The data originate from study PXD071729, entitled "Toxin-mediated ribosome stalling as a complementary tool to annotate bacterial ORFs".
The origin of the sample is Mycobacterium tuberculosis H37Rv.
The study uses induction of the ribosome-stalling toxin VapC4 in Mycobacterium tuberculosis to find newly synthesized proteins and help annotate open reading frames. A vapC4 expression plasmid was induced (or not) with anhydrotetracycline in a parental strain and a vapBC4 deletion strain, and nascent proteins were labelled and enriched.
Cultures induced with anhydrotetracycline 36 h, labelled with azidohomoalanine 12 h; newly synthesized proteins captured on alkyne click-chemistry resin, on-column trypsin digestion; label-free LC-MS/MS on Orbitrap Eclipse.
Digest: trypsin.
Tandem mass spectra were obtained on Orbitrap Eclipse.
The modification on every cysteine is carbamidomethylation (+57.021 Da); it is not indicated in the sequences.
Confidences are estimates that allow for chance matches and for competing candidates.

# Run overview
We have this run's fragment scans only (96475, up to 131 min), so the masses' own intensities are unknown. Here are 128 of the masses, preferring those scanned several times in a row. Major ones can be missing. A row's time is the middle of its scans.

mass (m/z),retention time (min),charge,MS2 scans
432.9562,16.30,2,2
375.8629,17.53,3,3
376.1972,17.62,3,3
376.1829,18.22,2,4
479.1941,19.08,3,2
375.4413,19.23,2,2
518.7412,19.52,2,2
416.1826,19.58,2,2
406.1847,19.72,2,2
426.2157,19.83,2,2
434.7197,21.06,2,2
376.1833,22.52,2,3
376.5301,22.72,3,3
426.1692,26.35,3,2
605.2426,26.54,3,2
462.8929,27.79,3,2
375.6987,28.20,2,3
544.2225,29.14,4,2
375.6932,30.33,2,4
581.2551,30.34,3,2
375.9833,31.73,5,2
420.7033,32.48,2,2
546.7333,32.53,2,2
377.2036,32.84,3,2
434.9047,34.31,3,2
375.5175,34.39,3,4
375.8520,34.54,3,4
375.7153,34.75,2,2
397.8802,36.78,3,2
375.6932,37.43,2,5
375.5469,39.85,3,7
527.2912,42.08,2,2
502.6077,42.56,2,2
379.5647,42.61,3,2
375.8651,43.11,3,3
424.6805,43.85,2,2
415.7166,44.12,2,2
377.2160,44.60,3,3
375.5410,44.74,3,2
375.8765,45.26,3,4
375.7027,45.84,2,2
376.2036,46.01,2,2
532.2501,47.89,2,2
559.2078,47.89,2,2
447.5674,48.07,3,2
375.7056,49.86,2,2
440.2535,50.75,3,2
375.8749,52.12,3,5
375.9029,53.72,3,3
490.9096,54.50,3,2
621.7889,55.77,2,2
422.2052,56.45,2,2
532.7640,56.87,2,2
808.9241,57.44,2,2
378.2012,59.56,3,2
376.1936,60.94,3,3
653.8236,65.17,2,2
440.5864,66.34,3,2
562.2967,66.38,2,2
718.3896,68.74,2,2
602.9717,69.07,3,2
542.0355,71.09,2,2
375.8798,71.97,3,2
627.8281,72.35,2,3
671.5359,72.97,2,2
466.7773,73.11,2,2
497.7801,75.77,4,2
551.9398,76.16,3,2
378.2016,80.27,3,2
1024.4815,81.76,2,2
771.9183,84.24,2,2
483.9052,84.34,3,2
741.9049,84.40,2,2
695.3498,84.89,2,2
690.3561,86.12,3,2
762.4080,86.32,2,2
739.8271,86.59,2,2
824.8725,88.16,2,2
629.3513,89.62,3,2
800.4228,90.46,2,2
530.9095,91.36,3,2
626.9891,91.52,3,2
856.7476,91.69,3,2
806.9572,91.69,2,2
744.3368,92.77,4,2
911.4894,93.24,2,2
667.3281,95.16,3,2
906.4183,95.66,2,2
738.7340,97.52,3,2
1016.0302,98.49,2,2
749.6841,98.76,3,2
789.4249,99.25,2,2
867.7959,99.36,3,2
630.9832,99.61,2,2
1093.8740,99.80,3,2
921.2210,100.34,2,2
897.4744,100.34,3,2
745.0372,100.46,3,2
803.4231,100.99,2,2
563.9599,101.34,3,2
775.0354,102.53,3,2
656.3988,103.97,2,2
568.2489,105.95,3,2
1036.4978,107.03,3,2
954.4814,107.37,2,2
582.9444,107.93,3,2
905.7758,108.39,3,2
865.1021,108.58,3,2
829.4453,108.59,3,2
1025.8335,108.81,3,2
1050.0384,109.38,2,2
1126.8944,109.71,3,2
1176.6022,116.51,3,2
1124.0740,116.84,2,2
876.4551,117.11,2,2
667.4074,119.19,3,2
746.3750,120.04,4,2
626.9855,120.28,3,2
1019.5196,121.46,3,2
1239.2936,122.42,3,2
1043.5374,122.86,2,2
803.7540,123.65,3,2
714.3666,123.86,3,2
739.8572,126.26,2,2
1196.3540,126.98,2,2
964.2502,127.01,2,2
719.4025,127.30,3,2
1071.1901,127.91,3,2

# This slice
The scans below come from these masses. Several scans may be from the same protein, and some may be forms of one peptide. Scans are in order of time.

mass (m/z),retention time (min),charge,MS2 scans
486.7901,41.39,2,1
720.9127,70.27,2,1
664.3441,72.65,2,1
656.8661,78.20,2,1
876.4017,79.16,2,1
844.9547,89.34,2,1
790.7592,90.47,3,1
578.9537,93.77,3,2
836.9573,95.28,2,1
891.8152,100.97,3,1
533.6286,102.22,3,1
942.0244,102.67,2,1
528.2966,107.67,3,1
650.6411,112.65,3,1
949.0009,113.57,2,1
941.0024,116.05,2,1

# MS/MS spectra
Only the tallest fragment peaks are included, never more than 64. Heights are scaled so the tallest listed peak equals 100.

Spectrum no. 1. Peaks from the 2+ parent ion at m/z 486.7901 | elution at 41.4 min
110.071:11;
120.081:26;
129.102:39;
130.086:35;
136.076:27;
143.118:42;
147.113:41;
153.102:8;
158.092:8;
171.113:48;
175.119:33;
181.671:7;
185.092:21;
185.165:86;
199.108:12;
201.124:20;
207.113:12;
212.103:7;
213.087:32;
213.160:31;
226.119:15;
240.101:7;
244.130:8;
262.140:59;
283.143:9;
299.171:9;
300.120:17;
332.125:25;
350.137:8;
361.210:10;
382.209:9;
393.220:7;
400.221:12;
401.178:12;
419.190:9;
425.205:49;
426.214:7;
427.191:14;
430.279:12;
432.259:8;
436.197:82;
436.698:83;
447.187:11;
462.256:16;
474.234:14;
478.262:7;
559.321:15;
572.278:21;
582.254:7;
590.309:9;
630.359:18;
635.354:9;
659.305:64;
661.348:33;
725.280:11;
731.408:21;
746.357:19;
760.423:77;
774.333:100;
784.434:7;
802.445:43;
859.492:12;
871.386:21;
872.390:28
Candidate sequences:
1) IVVAQTVDK: almost certain
Fragment matches:
129.102,y1-18
130.086,y1-17
147.113,y1
185.165,a2
213.160,b2
244.130,y2-18
262.140,y2
299.171,int. VAQ
361.210,y3
400.221,int. VAQT
462.256,y4
590.309,y5
661.348,y6
760.423,y7
859.492,y8

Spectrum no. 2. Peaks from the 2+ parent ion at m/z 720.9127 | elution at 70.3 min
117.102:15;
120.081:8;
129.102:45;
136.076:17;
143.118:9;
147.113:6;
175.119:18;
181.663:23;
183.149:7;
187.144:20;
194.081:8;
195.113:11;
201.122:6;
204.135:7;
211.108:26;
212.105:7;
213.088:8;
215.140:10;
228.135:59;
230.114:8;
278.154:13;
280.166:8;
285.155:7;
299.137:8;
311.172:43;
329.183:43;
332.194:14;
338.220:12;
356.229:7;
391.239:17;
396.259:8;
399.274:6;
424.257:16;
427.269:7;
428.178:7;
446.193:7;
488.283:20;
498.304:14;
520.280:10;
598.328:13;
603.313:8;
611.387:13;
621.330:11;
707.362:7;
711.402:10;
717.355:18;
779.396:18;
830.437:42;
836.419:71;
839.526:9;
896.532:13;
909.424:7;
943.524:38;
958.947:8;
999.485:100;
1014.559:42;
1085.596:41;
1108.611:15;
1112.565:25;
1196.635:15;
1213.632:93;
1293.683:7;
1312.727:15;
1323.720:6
Candidate sequences:
1) KVQAAIINDLAER: almost certain
Fragment matches:
175.119,y1
338.220,b3-18
356.229,b3
399.274,a4
427.269,b4
488.283,y4
498.304,b5
598.328,y11-18^2+
603.313,y5
611.387,b6
717.355,y6
830.437,y7
943.524,y8
1014.559,y9
1085.596,y10
1196.635,y11-17
1312.727,y12
Apparently also in the isolation window: VQTIYGGTTEIMK, charge 2, m/z 720.87; its peaks: y1 147.113, b2 228.135, y2 278.154, b3 329.183, y3 391.239, y4 520.280, y5 621.330, y7 779.396, y8 836.419, y9 999.485, y10 1112.565

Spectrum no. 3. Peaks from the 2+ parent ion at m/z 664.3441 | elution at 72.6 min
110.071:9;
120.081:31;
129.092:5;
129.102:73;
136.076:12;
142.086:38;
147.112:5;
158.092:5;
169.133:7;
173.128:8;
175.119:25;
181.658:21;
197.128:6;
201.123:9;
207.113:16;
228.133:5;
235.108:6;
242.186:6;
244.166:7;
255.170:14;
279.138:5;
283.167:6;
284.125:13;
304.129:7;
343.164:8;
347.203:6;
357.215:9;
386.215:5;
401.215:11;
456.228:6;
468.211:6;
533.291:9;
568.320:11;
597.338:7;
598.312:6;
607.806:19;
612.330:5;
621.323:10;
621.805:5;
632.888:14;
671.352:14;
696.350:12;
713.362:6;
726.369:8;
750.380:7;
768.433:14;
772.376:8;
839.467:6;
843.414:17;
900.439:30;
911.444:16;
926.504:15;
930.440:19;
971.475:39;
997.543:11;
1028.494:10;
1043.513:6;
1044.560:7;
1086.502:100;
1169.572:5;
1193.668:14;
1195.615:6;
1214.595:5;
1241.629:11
Candidate sequences:
1) LKDAGFYWATR: almost certain
Fragment matches:
120.081,imm F
136.076,imm Y
158.092,y1-17
175.119,y1
242.186,b2
347.203,y3
357.215,b3
533.291,y4
607.806,y10^2+
696.350,y5
843.414,y6
900.439,y7
971.475,y8
1086.502,y9
1214.595,y10
Apparently also in the isolation window: FSSFNDTPVASASIGQVHK, charge 3, m/z 664.67; its peaks: y1 147.112, b2 235.108, y5 568.320, y7 768.433, y9 926.504, y10 997.543, y12 1193.668

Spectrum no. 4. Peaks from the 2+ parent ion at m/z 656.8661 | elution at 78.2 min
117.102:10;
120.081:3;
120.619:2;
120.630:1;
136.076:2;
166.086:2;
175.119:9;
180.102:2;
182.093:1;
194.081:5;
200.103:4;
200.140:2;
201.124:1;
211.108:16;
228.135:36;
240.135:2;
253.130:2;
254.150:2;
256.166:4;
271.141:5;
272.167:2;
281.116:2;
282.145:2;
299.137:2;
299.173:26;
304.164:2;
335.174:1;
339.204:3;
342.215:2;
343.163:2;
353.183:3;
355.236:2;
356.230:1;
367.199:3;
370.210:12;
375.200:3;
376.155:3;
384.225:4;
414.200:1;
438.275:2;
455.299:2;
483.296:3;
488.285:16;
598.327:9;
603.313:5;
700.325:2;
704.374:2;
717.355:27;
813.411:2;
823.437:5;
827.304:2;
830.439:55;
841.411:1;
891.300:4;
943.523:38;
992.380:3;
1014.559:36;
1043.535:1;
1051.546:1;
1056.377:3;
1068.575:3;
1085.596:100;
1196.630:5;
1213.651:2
Against scan 2, the neutral mass is about 128.09 Da lighter. Shared peaks include scan 2's y1, y4, y5, y6, y7, y8, y9 and y10. Moved by the same mass: scan 2's b3 to 228.135 (b2 here), b4 to 299.173 (b3 here), b5 to 370.210 (b4 here), b6 to 483.296 (b5 here).
Candidate sequences:
1) VQAAIINDLAER: almost certain
Fragment matches:
175.119,y1
200.103,int. QA
200.140,a2
211.108,b2-17
228.135,b2
256.166,int. AAI
271.141,int. QAA
282.145,b3-17
299.173,b3
304.164,y2
342.215,a4
343.163,int. IND
353.183,b4-17
370.210,b4
375.200,y3
384.225,int. QAAI
414.200,int. NDLA
455.299,a5
483.296,b5
488.285,y4
598.327,y11-18^2+
603.313,y5
700.325,y6-17
717.355,y6
813.411,y7-17
830.439,y7
943.523,y8
1014.559,y9
1068.575,y10-17
1085.596,y10
1196.630,y11-17
1213.651,y11

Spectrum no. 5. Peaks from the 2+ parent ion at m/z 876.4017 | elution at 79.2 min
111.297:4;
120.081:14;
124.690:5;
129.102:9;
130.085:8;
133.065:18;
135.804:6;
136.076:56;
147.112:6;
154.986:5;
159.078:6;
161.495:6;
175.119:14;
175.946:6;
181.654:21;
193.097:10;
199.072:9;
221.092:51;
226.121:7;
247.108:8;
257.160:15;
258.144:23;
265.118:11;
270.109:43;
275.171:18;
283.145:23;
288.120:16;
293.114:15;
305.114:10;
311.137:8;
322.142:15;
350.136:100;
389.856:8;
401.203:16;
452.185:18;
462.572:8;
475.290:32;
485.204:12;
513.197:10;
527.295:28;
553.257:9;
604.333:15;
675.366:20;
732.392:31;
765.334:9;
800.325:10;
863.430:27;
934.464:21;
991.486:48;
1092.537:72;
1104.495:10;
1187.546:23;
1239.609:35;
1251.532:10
Candidate sequences:
1) YGEYFTGAMGAESIQK: almost certain
Fragment matches:
120.081,imm F
129.102,y1-18
130.085,y1-17
136.076,imm Y
147.112,y1
159.078,int. TG
193.097,a2
221.092,b2
257.160,y2-18
258.144,y2-17
265.118,int. EY-28
270.109,int. AES-18
275.171,y2
283.145,int. YF-28
288.120,int. AES
293.114,int. EY
311.137,int. YF
322.142,a3
350.136,b3
401.203,int. AESI
475.290,y4
485.204,a4
513.197,b4
604.333,y5
675.366,y6
732.392,y7
800.325,b7-18
863.430,y8
934.464,y9
991.486,y10
1092.537,y11
1239.609,y12

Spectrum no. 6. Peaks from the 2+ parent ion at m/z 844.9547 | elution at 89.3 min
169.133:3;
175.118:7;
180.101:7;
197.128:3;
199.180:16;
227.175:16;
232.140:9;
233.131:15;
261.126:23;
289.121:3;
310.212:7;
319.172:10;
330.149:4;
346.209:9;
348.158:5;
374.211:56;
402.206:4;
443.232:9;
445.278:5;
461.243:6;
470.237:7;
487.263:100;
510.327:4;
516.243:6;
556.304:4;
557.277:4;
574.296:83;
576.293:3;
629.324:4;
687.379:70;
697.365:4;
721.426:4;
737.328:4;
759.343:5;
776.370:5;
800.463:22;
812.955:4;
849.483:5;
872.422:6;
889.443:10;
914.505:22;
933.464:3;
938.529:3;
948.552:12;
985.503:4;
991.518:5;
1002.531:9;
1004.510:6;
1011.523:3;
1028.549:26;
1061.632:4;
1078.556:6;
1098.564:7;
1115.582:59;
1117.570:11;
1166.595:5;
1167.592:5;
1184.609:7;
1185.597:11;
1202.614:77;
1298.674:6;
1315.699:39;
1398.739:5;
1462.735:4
Candidate sequences:
1) ILM[Oxidation]LSSNNILSPASGR: almost certain
Fragment matches:
175.118,y1
199.180,a2
227.175,b2
232.140,y2
233.131,int. LM[Oxidation]-28
261.126,int. LM[Oxidation]
310.212,b3-64
319.172,y3
330.149,int. M[Oxidation]LS-18
348.158,int. M[Oxidation]LS
374.211,b3
461.243,int. LM[Oxidation]LS
470.237,y5-17
487.263,y5
510.327,b5-64
574.296,y6
687.379,y7
800.463,y8
812.955,parent-64^2+
872.422,b8-17
889.443,b8
914.505,y9
938.529,b9-64
985.503,b9-17
1002.531,b9
1011.523,y10-17
1028.549,y10
1115.582,y11
1184.609,y12-18
1202.614,y12
1298.674,y13-17
1315.699,y13
1398.739,y14-64
1462.735,y14

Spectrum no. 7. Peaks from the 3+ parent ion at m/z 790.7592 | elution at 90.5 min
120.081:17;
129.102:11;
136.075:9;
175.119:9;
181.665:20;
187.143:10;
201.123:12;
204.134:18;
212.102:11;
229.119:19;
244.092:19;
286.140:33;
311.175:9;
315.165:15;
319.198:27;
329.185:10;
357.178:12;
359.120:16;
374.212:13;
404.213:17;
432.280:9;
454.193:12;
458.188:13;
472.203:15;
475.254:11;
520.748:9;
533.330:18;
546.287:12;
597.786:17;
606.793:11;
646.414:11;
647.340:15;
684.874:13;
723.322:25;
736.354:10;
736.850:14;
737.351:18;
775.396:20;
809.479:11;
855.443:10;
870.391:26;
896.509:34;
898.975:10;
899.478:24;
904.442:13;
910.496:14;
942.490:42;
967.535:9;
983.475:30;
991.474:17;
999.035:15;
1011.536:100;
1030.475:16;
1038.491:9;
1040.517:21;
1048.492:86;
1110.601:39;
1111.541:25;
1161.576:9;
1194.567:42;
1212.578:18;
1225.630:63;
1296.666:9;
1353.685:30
Candidate sequences:
1) ILM[Oxidation]LSSNNILSPASGRPLAM[Oxidation]PR: highly likely
Fragment matches:
175.119,y1
374.212,b3
684.874,y13^2+
775.396,b7
898.975,y17^2+
910.496,y18-64^2+
942.490,y18^2+
967.535,b19-18^2+
999.035,y19^2+
Apparently also in the isolation window: DWQHGVFIGATLGSEQTAAAEGK, charge 3, m/z 791.72; its peaks: y2 204.134, y4 404.213, y5 475.254, y6 546.287, b6 723.322, b7 870.391, y9 904.442, b8 983.475, y10 991.474, y11 1048.492, y12 1161.576, b11 1212.578

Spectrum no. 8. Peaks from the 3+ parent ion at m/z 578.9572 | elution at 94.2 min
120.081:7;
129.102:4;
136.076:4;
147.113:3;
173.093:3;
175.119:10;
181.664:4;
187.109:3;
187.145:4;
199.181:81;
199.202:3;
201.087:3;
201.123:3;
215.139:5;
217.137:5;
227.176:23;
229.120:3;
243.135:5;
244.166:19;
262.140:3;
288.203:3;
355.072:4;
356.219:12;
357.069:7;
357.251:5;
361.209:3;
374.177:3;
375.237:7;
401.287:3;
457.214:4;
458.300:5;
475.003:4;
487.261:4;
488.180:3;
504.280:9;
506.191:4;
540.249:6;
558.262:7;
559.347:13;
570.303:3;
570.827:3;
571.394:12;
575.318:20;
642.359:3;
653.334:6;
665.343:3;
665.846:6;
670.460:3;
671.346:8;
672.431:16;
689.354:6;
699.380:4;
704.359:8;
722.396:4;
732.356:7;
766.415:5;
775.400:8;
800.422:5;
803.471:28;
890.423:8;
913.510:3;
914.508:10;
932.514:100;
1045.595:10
Candidate sequences:
1) LIENFDIDAEAESLR: almost certain
Fragment matches:
120.081,imm F
175.119,y1
199.181,a2
227.176,b2
288.203,y2
356.219,b3
375.237,y3
504.280,y4
506.191,int. ENFD
575.318,y5
704.359,y6
732.356,b6
775.400,y7
890.423,y8
Apparently also in the isolation window: LIEMLTTLPK, charge 2, m/z 579.84; its peaks: y1 147.113, y2 244.166, y3 357.251, y4 458.300, b4 487.261, y5 559.347, y6 672.431, y7 803.471, y8 932.514, y9 1045.595

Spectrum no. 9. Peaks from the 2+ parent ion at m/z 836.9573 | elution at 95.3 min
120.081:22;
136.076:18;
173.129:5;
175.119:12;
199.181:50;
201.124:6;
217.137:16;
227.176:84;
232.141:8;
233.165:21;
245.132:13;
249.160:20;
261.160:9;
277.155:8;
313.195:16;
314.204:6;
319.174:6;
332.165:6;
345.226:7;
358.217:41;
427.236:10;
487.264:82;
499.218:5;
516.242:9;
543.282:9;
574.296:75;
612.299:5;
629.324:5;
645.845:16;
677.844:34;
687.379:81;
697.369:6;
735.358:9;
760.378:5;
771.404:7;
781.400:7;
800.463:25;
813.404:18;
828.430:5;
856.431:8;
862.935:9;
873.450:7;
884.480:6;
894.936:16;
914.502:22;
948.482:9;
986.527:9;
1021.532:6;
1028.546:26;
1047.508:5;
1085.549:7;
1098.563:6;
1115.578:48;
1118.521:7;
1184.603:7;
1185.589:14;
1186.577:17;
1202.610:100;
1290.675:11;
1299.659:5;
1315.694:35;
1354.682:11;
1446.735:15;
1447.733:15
Against scan 6, this peptide measures about 15.99 Da lighter. The peaks in common include that scan's y6, y7, y8, y9, y10, y11, y12 and y13. Moved by the same mass: that scan's b3 to 358.217, b8 to 873.450, b9 to 986.527, y14 to 1446.735.
Candidate sequences:
1) ILMLSSNNILSPASGR: almost certain
Fragment matches:
173.129,int. LS-28
175.119,y1
199.181,a2
201.124,int. LS
217.137,int. LM-28
227.176,b2
232.141,y2
245.132,int. LM
319.174,y3
332.165,int. MLS
358.217,b3
487.264,y5
574.296,y6
687.379,y7
771.404,y15-18^2+
800.463,y8
856.431,b8-17
873.450,b8
914.502,y9
986.527,b9
1028.546,y10
1098.563,y11-17
1115.578,y11
1184.603,y12-18
1185.589,y12-17
1202.610,y12
1315.694,y13
1446.735,y14
1447.733,y14 isotope

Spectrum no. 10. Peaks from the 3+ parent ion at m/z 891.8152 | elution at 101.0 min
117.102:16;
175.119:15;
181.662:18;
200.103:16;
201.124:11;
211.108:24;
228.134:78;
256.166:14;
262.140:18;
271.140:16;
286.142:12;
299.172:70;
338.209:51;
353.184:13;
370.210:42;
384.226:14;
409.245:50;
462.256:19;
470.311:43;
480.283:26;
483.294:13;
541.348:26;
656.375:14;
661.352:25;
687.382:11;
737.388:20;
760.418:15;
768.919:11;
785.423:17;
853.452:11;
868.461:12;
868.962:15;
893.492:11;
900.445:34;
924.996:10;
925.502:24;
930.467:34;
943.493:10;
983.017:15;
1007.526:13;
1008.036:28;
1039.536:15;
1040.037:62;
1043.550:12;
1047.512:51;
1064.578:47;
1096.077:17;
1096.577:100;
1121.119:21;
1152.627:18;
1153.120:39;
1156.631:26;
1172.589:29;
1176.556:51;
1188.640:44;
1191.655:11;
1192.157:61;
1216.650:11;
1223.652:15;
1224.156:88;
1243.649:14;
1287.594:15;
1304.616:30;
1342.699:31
Relative to scan 4, this peptide measures about 1360.71 Da heavier. Recurring here: that scan's b2, b3, b4 and b5.
Candidate sequences:
1) VQAAIINDLAERYPM[Oxidation]IVVAQTVDK: almost certain
Fragment matches:
211.108,b2-17
228.134,b2
256.166,int. AAI
262.140,y2
271.140,int. QAA
299.172,b3
353.184,b4-17
370.210,b4
384.226,int. QAAI
462.256,y4
483.294,b5
661.352,y6
760.418,y7
768.919,b14-18^2+
868.461,y15^2+
868.962,y15^2+ isotope
924.996,y16^2+
1039.536,y18^2+
1096.077,y19^2+
1152.627,y20^2+
1153.120,y20^2+ isotope
1191.655,y22-64^2+
1216.650,y11
1223.652,y22^2+

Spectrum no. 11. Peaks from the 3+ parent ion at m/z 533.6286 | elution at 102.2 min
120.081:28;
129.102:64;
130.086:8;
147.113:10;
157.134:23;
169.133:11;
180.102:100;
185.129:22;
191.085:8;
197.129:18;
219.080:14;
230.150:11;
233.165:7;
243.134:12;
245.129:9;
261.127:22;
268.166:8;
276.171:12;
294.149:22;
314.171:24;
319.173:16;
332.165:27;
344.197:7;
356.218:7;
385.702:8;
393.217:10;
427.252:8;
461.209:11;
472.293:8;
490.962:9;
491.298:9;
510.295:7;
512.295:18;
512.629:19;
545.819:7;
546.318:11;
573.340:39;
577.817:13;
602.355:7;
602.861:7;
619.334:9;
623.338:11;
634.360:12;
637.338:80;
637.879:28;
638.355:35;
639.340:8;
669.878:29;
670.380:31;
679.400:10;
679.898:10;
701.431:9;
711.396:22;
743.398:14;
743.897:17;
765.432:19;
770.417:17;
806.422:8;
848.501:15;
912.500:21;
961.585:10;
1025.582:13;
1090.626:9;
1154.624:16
Candidate sequences:
1) LM[Oxidation]ALELFKPFVM[Oxidation]K: almost certain
Fragment matches:
120.081,imm F
129.102,y1-18
130.086,y1-17
147.113,y1
197.129,b2-64
230.150,y2-64
261.127,b2
268.166,b3-64
294.149,y2
314.171,int. ALE
319.173,y5^2+
332.165,b3
344.197,int. PFV
356.218,int. LEL
393.217,y3
427.252,int. ALEL
461.209,int. M[Oxidation]ALE
472.293,int. KPFV
510.295,b5-64
512.295,parent-64^3+
512.629,parent-64^3+ isotope
545.819,y9-64^2+
573.340,y5-64
577.817,y9^2+
634.360,y10^2+
637.338,y5
637.879,y11-64^2+
669.878,y11^2+
670.380,y11^2+ isotope
701.431,y6-64
711.396,y12-64^2+
743.398,y12^2+
743.897,y12^2+ isotope
765.432,y6
848.501,y7-64
912.500,y7
961.585,y8-64
1025.582,y8
1090.626,y9-64
1154.624,y9

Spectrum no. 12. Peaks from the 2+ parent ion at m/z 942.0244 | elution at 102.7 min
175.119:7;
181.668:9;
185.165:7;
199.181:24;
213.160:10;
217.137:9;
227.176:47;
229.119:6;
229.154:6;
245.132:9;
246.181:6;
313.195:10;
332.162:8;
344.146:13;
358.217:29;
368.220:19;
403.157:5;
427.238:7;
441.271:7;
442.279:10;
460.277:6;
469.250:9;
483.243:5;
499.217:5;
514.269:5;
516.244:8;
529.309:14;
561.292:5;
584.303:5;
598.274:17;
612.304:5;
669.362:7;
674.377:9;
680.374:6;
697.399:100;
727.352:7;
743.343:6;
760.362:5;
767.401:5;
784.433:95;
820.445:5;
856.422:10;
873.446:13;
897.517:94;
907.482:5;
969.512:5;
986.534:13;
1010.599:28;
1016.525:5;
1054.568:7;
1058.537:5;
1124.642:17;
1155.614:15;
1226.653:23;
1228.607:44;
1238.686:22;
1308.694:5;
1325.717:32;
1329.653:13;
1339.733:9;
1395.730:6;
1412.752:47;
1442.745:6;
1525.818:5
Against scan 9, this peptide measures about 210.13 Da heavier. Recurring here: scan 9's b2, b3, b8 and b9. Shifted by that mass: scan 9's y2 to 442.279 (y4 here), y3 to 529.309 (y5 here), y5 to 697.399 (y7 here), y6 to 784.433 (y8 here), y7 to 897.517 (y9 here).
Candidate sequences:
1) ILMLSSNNILSPASGRPL: almost certain
Fragment matches:
199.181,a2
217.137,int. LM-28
227.176,b2
229.154,y2
245.132,int. LM
332.162,int. MLS
358.217,b3
403.157,int. SSNN
442.279,y4
469.250,int. PASGR
529.309,y5
680.374,y7-17
697.399,y7
767.401,y8-17
784.433,y8
856.422,b8-17
873.446,b8
897.517,y9
969.512,b9-17
986.534,b9
1010.599,y10
1124.642,y11
1238.686,y12
1308.694,y13-17
1325.717,y13
1395.730,y14-17
1412.752,y14

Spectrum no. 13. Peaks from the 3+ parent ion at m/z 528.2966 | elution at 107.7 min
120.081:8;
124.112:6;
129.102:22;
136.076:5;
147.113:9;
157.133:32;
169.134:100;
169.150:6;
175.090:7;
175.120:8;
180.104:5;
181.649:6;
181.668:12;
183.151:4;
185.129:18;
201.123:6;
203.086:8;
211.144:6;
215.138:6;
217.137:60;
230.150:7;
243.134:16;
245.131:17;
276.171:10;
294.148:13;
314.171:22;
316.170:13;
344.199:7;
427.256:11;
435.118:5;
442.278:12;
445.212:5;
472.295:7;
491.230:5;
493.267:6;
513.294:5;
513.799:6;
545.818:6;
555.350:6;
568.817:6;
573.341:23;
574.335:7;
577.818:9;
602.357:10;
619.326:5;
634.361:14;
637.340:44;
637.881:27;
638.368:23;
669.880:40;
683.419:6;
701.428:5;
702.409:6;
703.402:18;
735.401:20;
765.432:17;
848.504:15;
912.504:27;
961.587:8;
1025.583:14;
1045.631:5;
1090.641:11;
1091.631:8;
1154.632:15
Against scan 11, this peptide measures about 16.00 Da lighter. Shared peaks include that scan's y5, y6, y7, y8, y9, y9^2+, y10^2+ and y11^2+. Shifted by that mass, divided by the ion's charge: scan 11's b2 to 245.131, b3 to 316.170, y12^2+ to 735.401.
Candidate sequences:
1) LMALELFKPFVM[Oxidation]K: almost certain
Fragment matches:
120.081,imm F
129.102,y1-18
147.113,y1
217.137,a2
230.150,y2-64
245.131,b2
294.148,y2
314.171,int. ALE
316.170,b3
344.199,int. PFV
427.256,int. ALEL
445.212,int. MALE
472.295,int. KPFV
491.230,int. PFVM[Oxidation]
513.294,y8^2+
513.799,y8^2+ isotope
545.818,y9-64^2+
568.817,y9-18^2+
573.341,y5-64
577.818,y9^2+
634.361,y10^2+
637.340,y5
637.881,y11-64^2+
669.880,y11^2+
703.402,y12-64^2+
735.401,y12^2+
765.432,y6
848.504,y7-64
912.504,y7
961.587,y8-64
1025.583,y8
1154.632,y9

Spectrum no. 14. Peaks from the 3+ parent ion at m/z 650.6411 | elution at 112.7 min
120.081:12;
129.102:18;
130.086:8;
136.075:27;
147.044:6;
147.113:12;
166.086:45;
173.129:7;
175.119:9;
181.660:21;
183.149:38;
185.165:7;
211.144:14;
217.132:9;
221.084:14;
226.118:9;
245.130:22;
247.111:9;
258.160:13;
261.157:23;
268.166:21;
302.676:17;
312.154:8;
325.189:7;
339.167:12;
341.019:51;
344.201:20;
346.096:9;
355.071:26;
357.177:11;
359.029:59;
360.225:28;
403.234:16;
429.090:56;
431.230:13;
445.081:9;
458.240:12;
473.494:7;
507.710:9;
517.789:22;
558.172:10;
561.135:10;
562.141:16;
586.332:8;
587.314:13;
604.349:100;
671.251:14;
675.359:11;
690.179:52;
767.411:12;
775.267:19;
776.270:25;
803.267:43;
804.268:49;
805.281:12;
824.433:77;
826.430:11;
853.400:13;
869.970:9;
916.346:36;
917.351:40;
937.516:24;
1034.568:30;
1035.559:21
Candidate sequences:
1) VM[Oxidation]FNELLPLGYPFVNK + an iron(III) ion in place of three protons (+52.911 Da) (site open): highly likely
Fragment matches:
120.081,imm F
129.102,y1-18
130.086,y1-17
136.075,imm Y
147.113,y1
247.111,b2
261.157,y2
268.166,int. PLG
302.676,y5^2+
360.225,y3
431.230,int. PLGY
458.240,int. PFVN
517.789,y9^2+
587.314,y5-17
604.349,y5
690.179,b5
767.411,y6
775.267,a6
803.267,b6
824.433,y7
916.346,b7
917.351,b7 isotope
937.516,y8
1034.568,y9

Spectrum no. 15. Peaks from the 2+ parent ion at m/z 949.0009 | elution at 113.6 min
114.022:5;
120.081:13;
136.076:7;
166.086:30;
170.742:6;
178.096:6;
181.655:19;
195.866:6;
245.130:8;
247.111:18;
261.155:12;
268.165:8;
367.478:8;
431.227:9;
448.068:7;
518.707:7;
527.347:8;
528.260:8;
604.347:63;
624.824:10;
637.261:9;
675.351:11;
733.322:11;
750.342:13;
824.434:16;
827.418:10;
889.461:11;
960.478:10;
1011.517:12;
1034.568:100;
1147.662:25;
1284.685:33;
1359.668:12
Against scan 14, this peptide measures about 52.91 Da lighter. Recurring here: scan 14's b2, y2, y5, y7 and y9. Shifted by that mass: scan 14's b5 to 637.261, b6 to 750.342.
Candidate sequences:
1) VM[Oxidation]FNELLPLGYPFVNK: almost certain
Fragment matches:
120.081,imm F
136.076,imm Y
245.130,int. PF
247.111,b2
261.155,y2
268.165,int. PLG
431.227,int. PLGY
604.347,y5
637.261,b5
675.351,int. PLGYPF
733.322,b6-17
750.342,b6
824.434,y7
960.478,b8
1034.568,y9
1147.662,y10

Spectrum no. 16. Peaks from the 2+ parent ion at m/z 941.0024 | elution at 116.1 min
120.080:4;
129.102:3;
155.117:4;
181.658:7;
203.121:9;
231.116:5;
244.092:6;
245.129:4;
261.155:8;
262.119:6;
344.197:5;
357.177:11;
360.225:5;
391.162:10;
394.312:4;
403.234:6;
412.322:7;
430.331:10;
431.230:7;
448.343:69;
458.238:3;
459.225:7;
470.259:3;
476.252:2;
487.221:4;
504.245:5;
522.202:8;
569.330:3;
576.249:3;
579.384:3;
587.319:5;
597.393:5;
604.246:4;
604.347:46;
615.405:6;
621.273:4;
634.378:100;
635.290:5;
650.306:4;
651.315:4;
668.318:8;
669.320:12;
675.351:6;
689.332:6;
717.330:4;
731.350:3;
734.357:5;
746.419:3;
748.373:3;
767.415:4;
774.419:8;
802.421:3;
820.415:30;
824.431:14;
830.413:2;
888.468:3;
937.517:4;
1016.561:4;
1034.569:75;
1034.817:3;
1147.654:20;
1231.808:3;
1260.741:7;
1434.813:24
Relative to scan 15, the neutral mass is about 16.00 Da lighter. Recurring here: scan 15's y2, y5, y7, y9 and y10. Shifted by that mass: that scan's b2 to 231.116, b5 to 621.273, b6 to 734.357.
Candidate sequences:
1) VMFNELLPLGYPFVNK: almost certain
Fragment matches:
120.080,imm F
129.102,y1-18
203.121,a2
231.116,b2
261.155,y2
344.197,int. PFV
357.177,int. NEL
360.225,y3
391.162,int. FNE
431.230,int. PLGY
458.238,int. PFVN
470.259,int. NELL
504.245,int. FNEL
522.202,int. MFNE
587.319,y5-17
604.246,b5-17
604.347,y5
621.273,b5
675.351,int. PLGYPF
717.330,b6-17
734.357,b6
767.415,y6
824.431,y7
830.413,b7-17
937.517,y8
1034.569,y9
1147.654,y10
1260.741,y11

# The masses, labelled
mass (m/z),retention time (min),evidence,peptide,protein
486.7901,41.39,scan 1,IVVAQTVDK,rpoC
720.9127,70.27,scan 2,KVQAAIINDLAER,rpoC
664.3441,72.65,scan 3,LKDAGFYWATR,rpoC
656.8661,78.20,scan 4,VQAAIINDLAER,rpoC
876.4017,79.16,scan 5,YGEYFTGAMGAESIQK,rpoC
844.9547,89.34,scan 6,ILM[Oxidation]LSSNNILSPASGR,rpoC
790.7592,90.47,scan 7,ILM[Oxidation]LSSNNILSPASGRPLAM[Oxidation]PR,rpoC
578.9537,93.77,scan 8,LIENFDIDAEAESLR,rpoC
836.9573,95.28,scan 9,ILMLSSNNILSPASGR,rpoC
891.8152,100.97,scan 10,VQAAIINDLAERYPM[Oxidation]IVVAQTVDK,rpoC
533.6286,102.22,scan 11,LM[Oxidation]ALELFKPFVM[Oxidation]K,rpoC
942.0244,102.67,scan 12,ILMLSSNNILSPASGRPL,rpoC
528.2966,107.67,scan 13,LMALELFKPFVM[Oxidation]K,rpoC
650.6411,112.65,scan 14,"VM[Oxidation]FNELLPLGYPFVNK plus an iron(III) ion in place of three protons (+52.911 Da), site not determined",rpoC
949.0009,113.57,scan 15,VM[Oxidation]FNELLPLGYPFVNK,rpoC
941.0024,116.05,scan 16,VMFNELLPLGYPFVNK,rpoC

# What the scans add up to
- Scans 1, 2, 3, 4, 5, 6, 7, 8, 9, 10, 11, 12, 13, 14, 15 and 16: 12 peptides of DNA-directed RNA polymerase subunit beta' (rpoC, P9WGY7). These scans cover residues 248-278, 446-458, 557-578, 671-686 and 691-726 of its 1316 residues.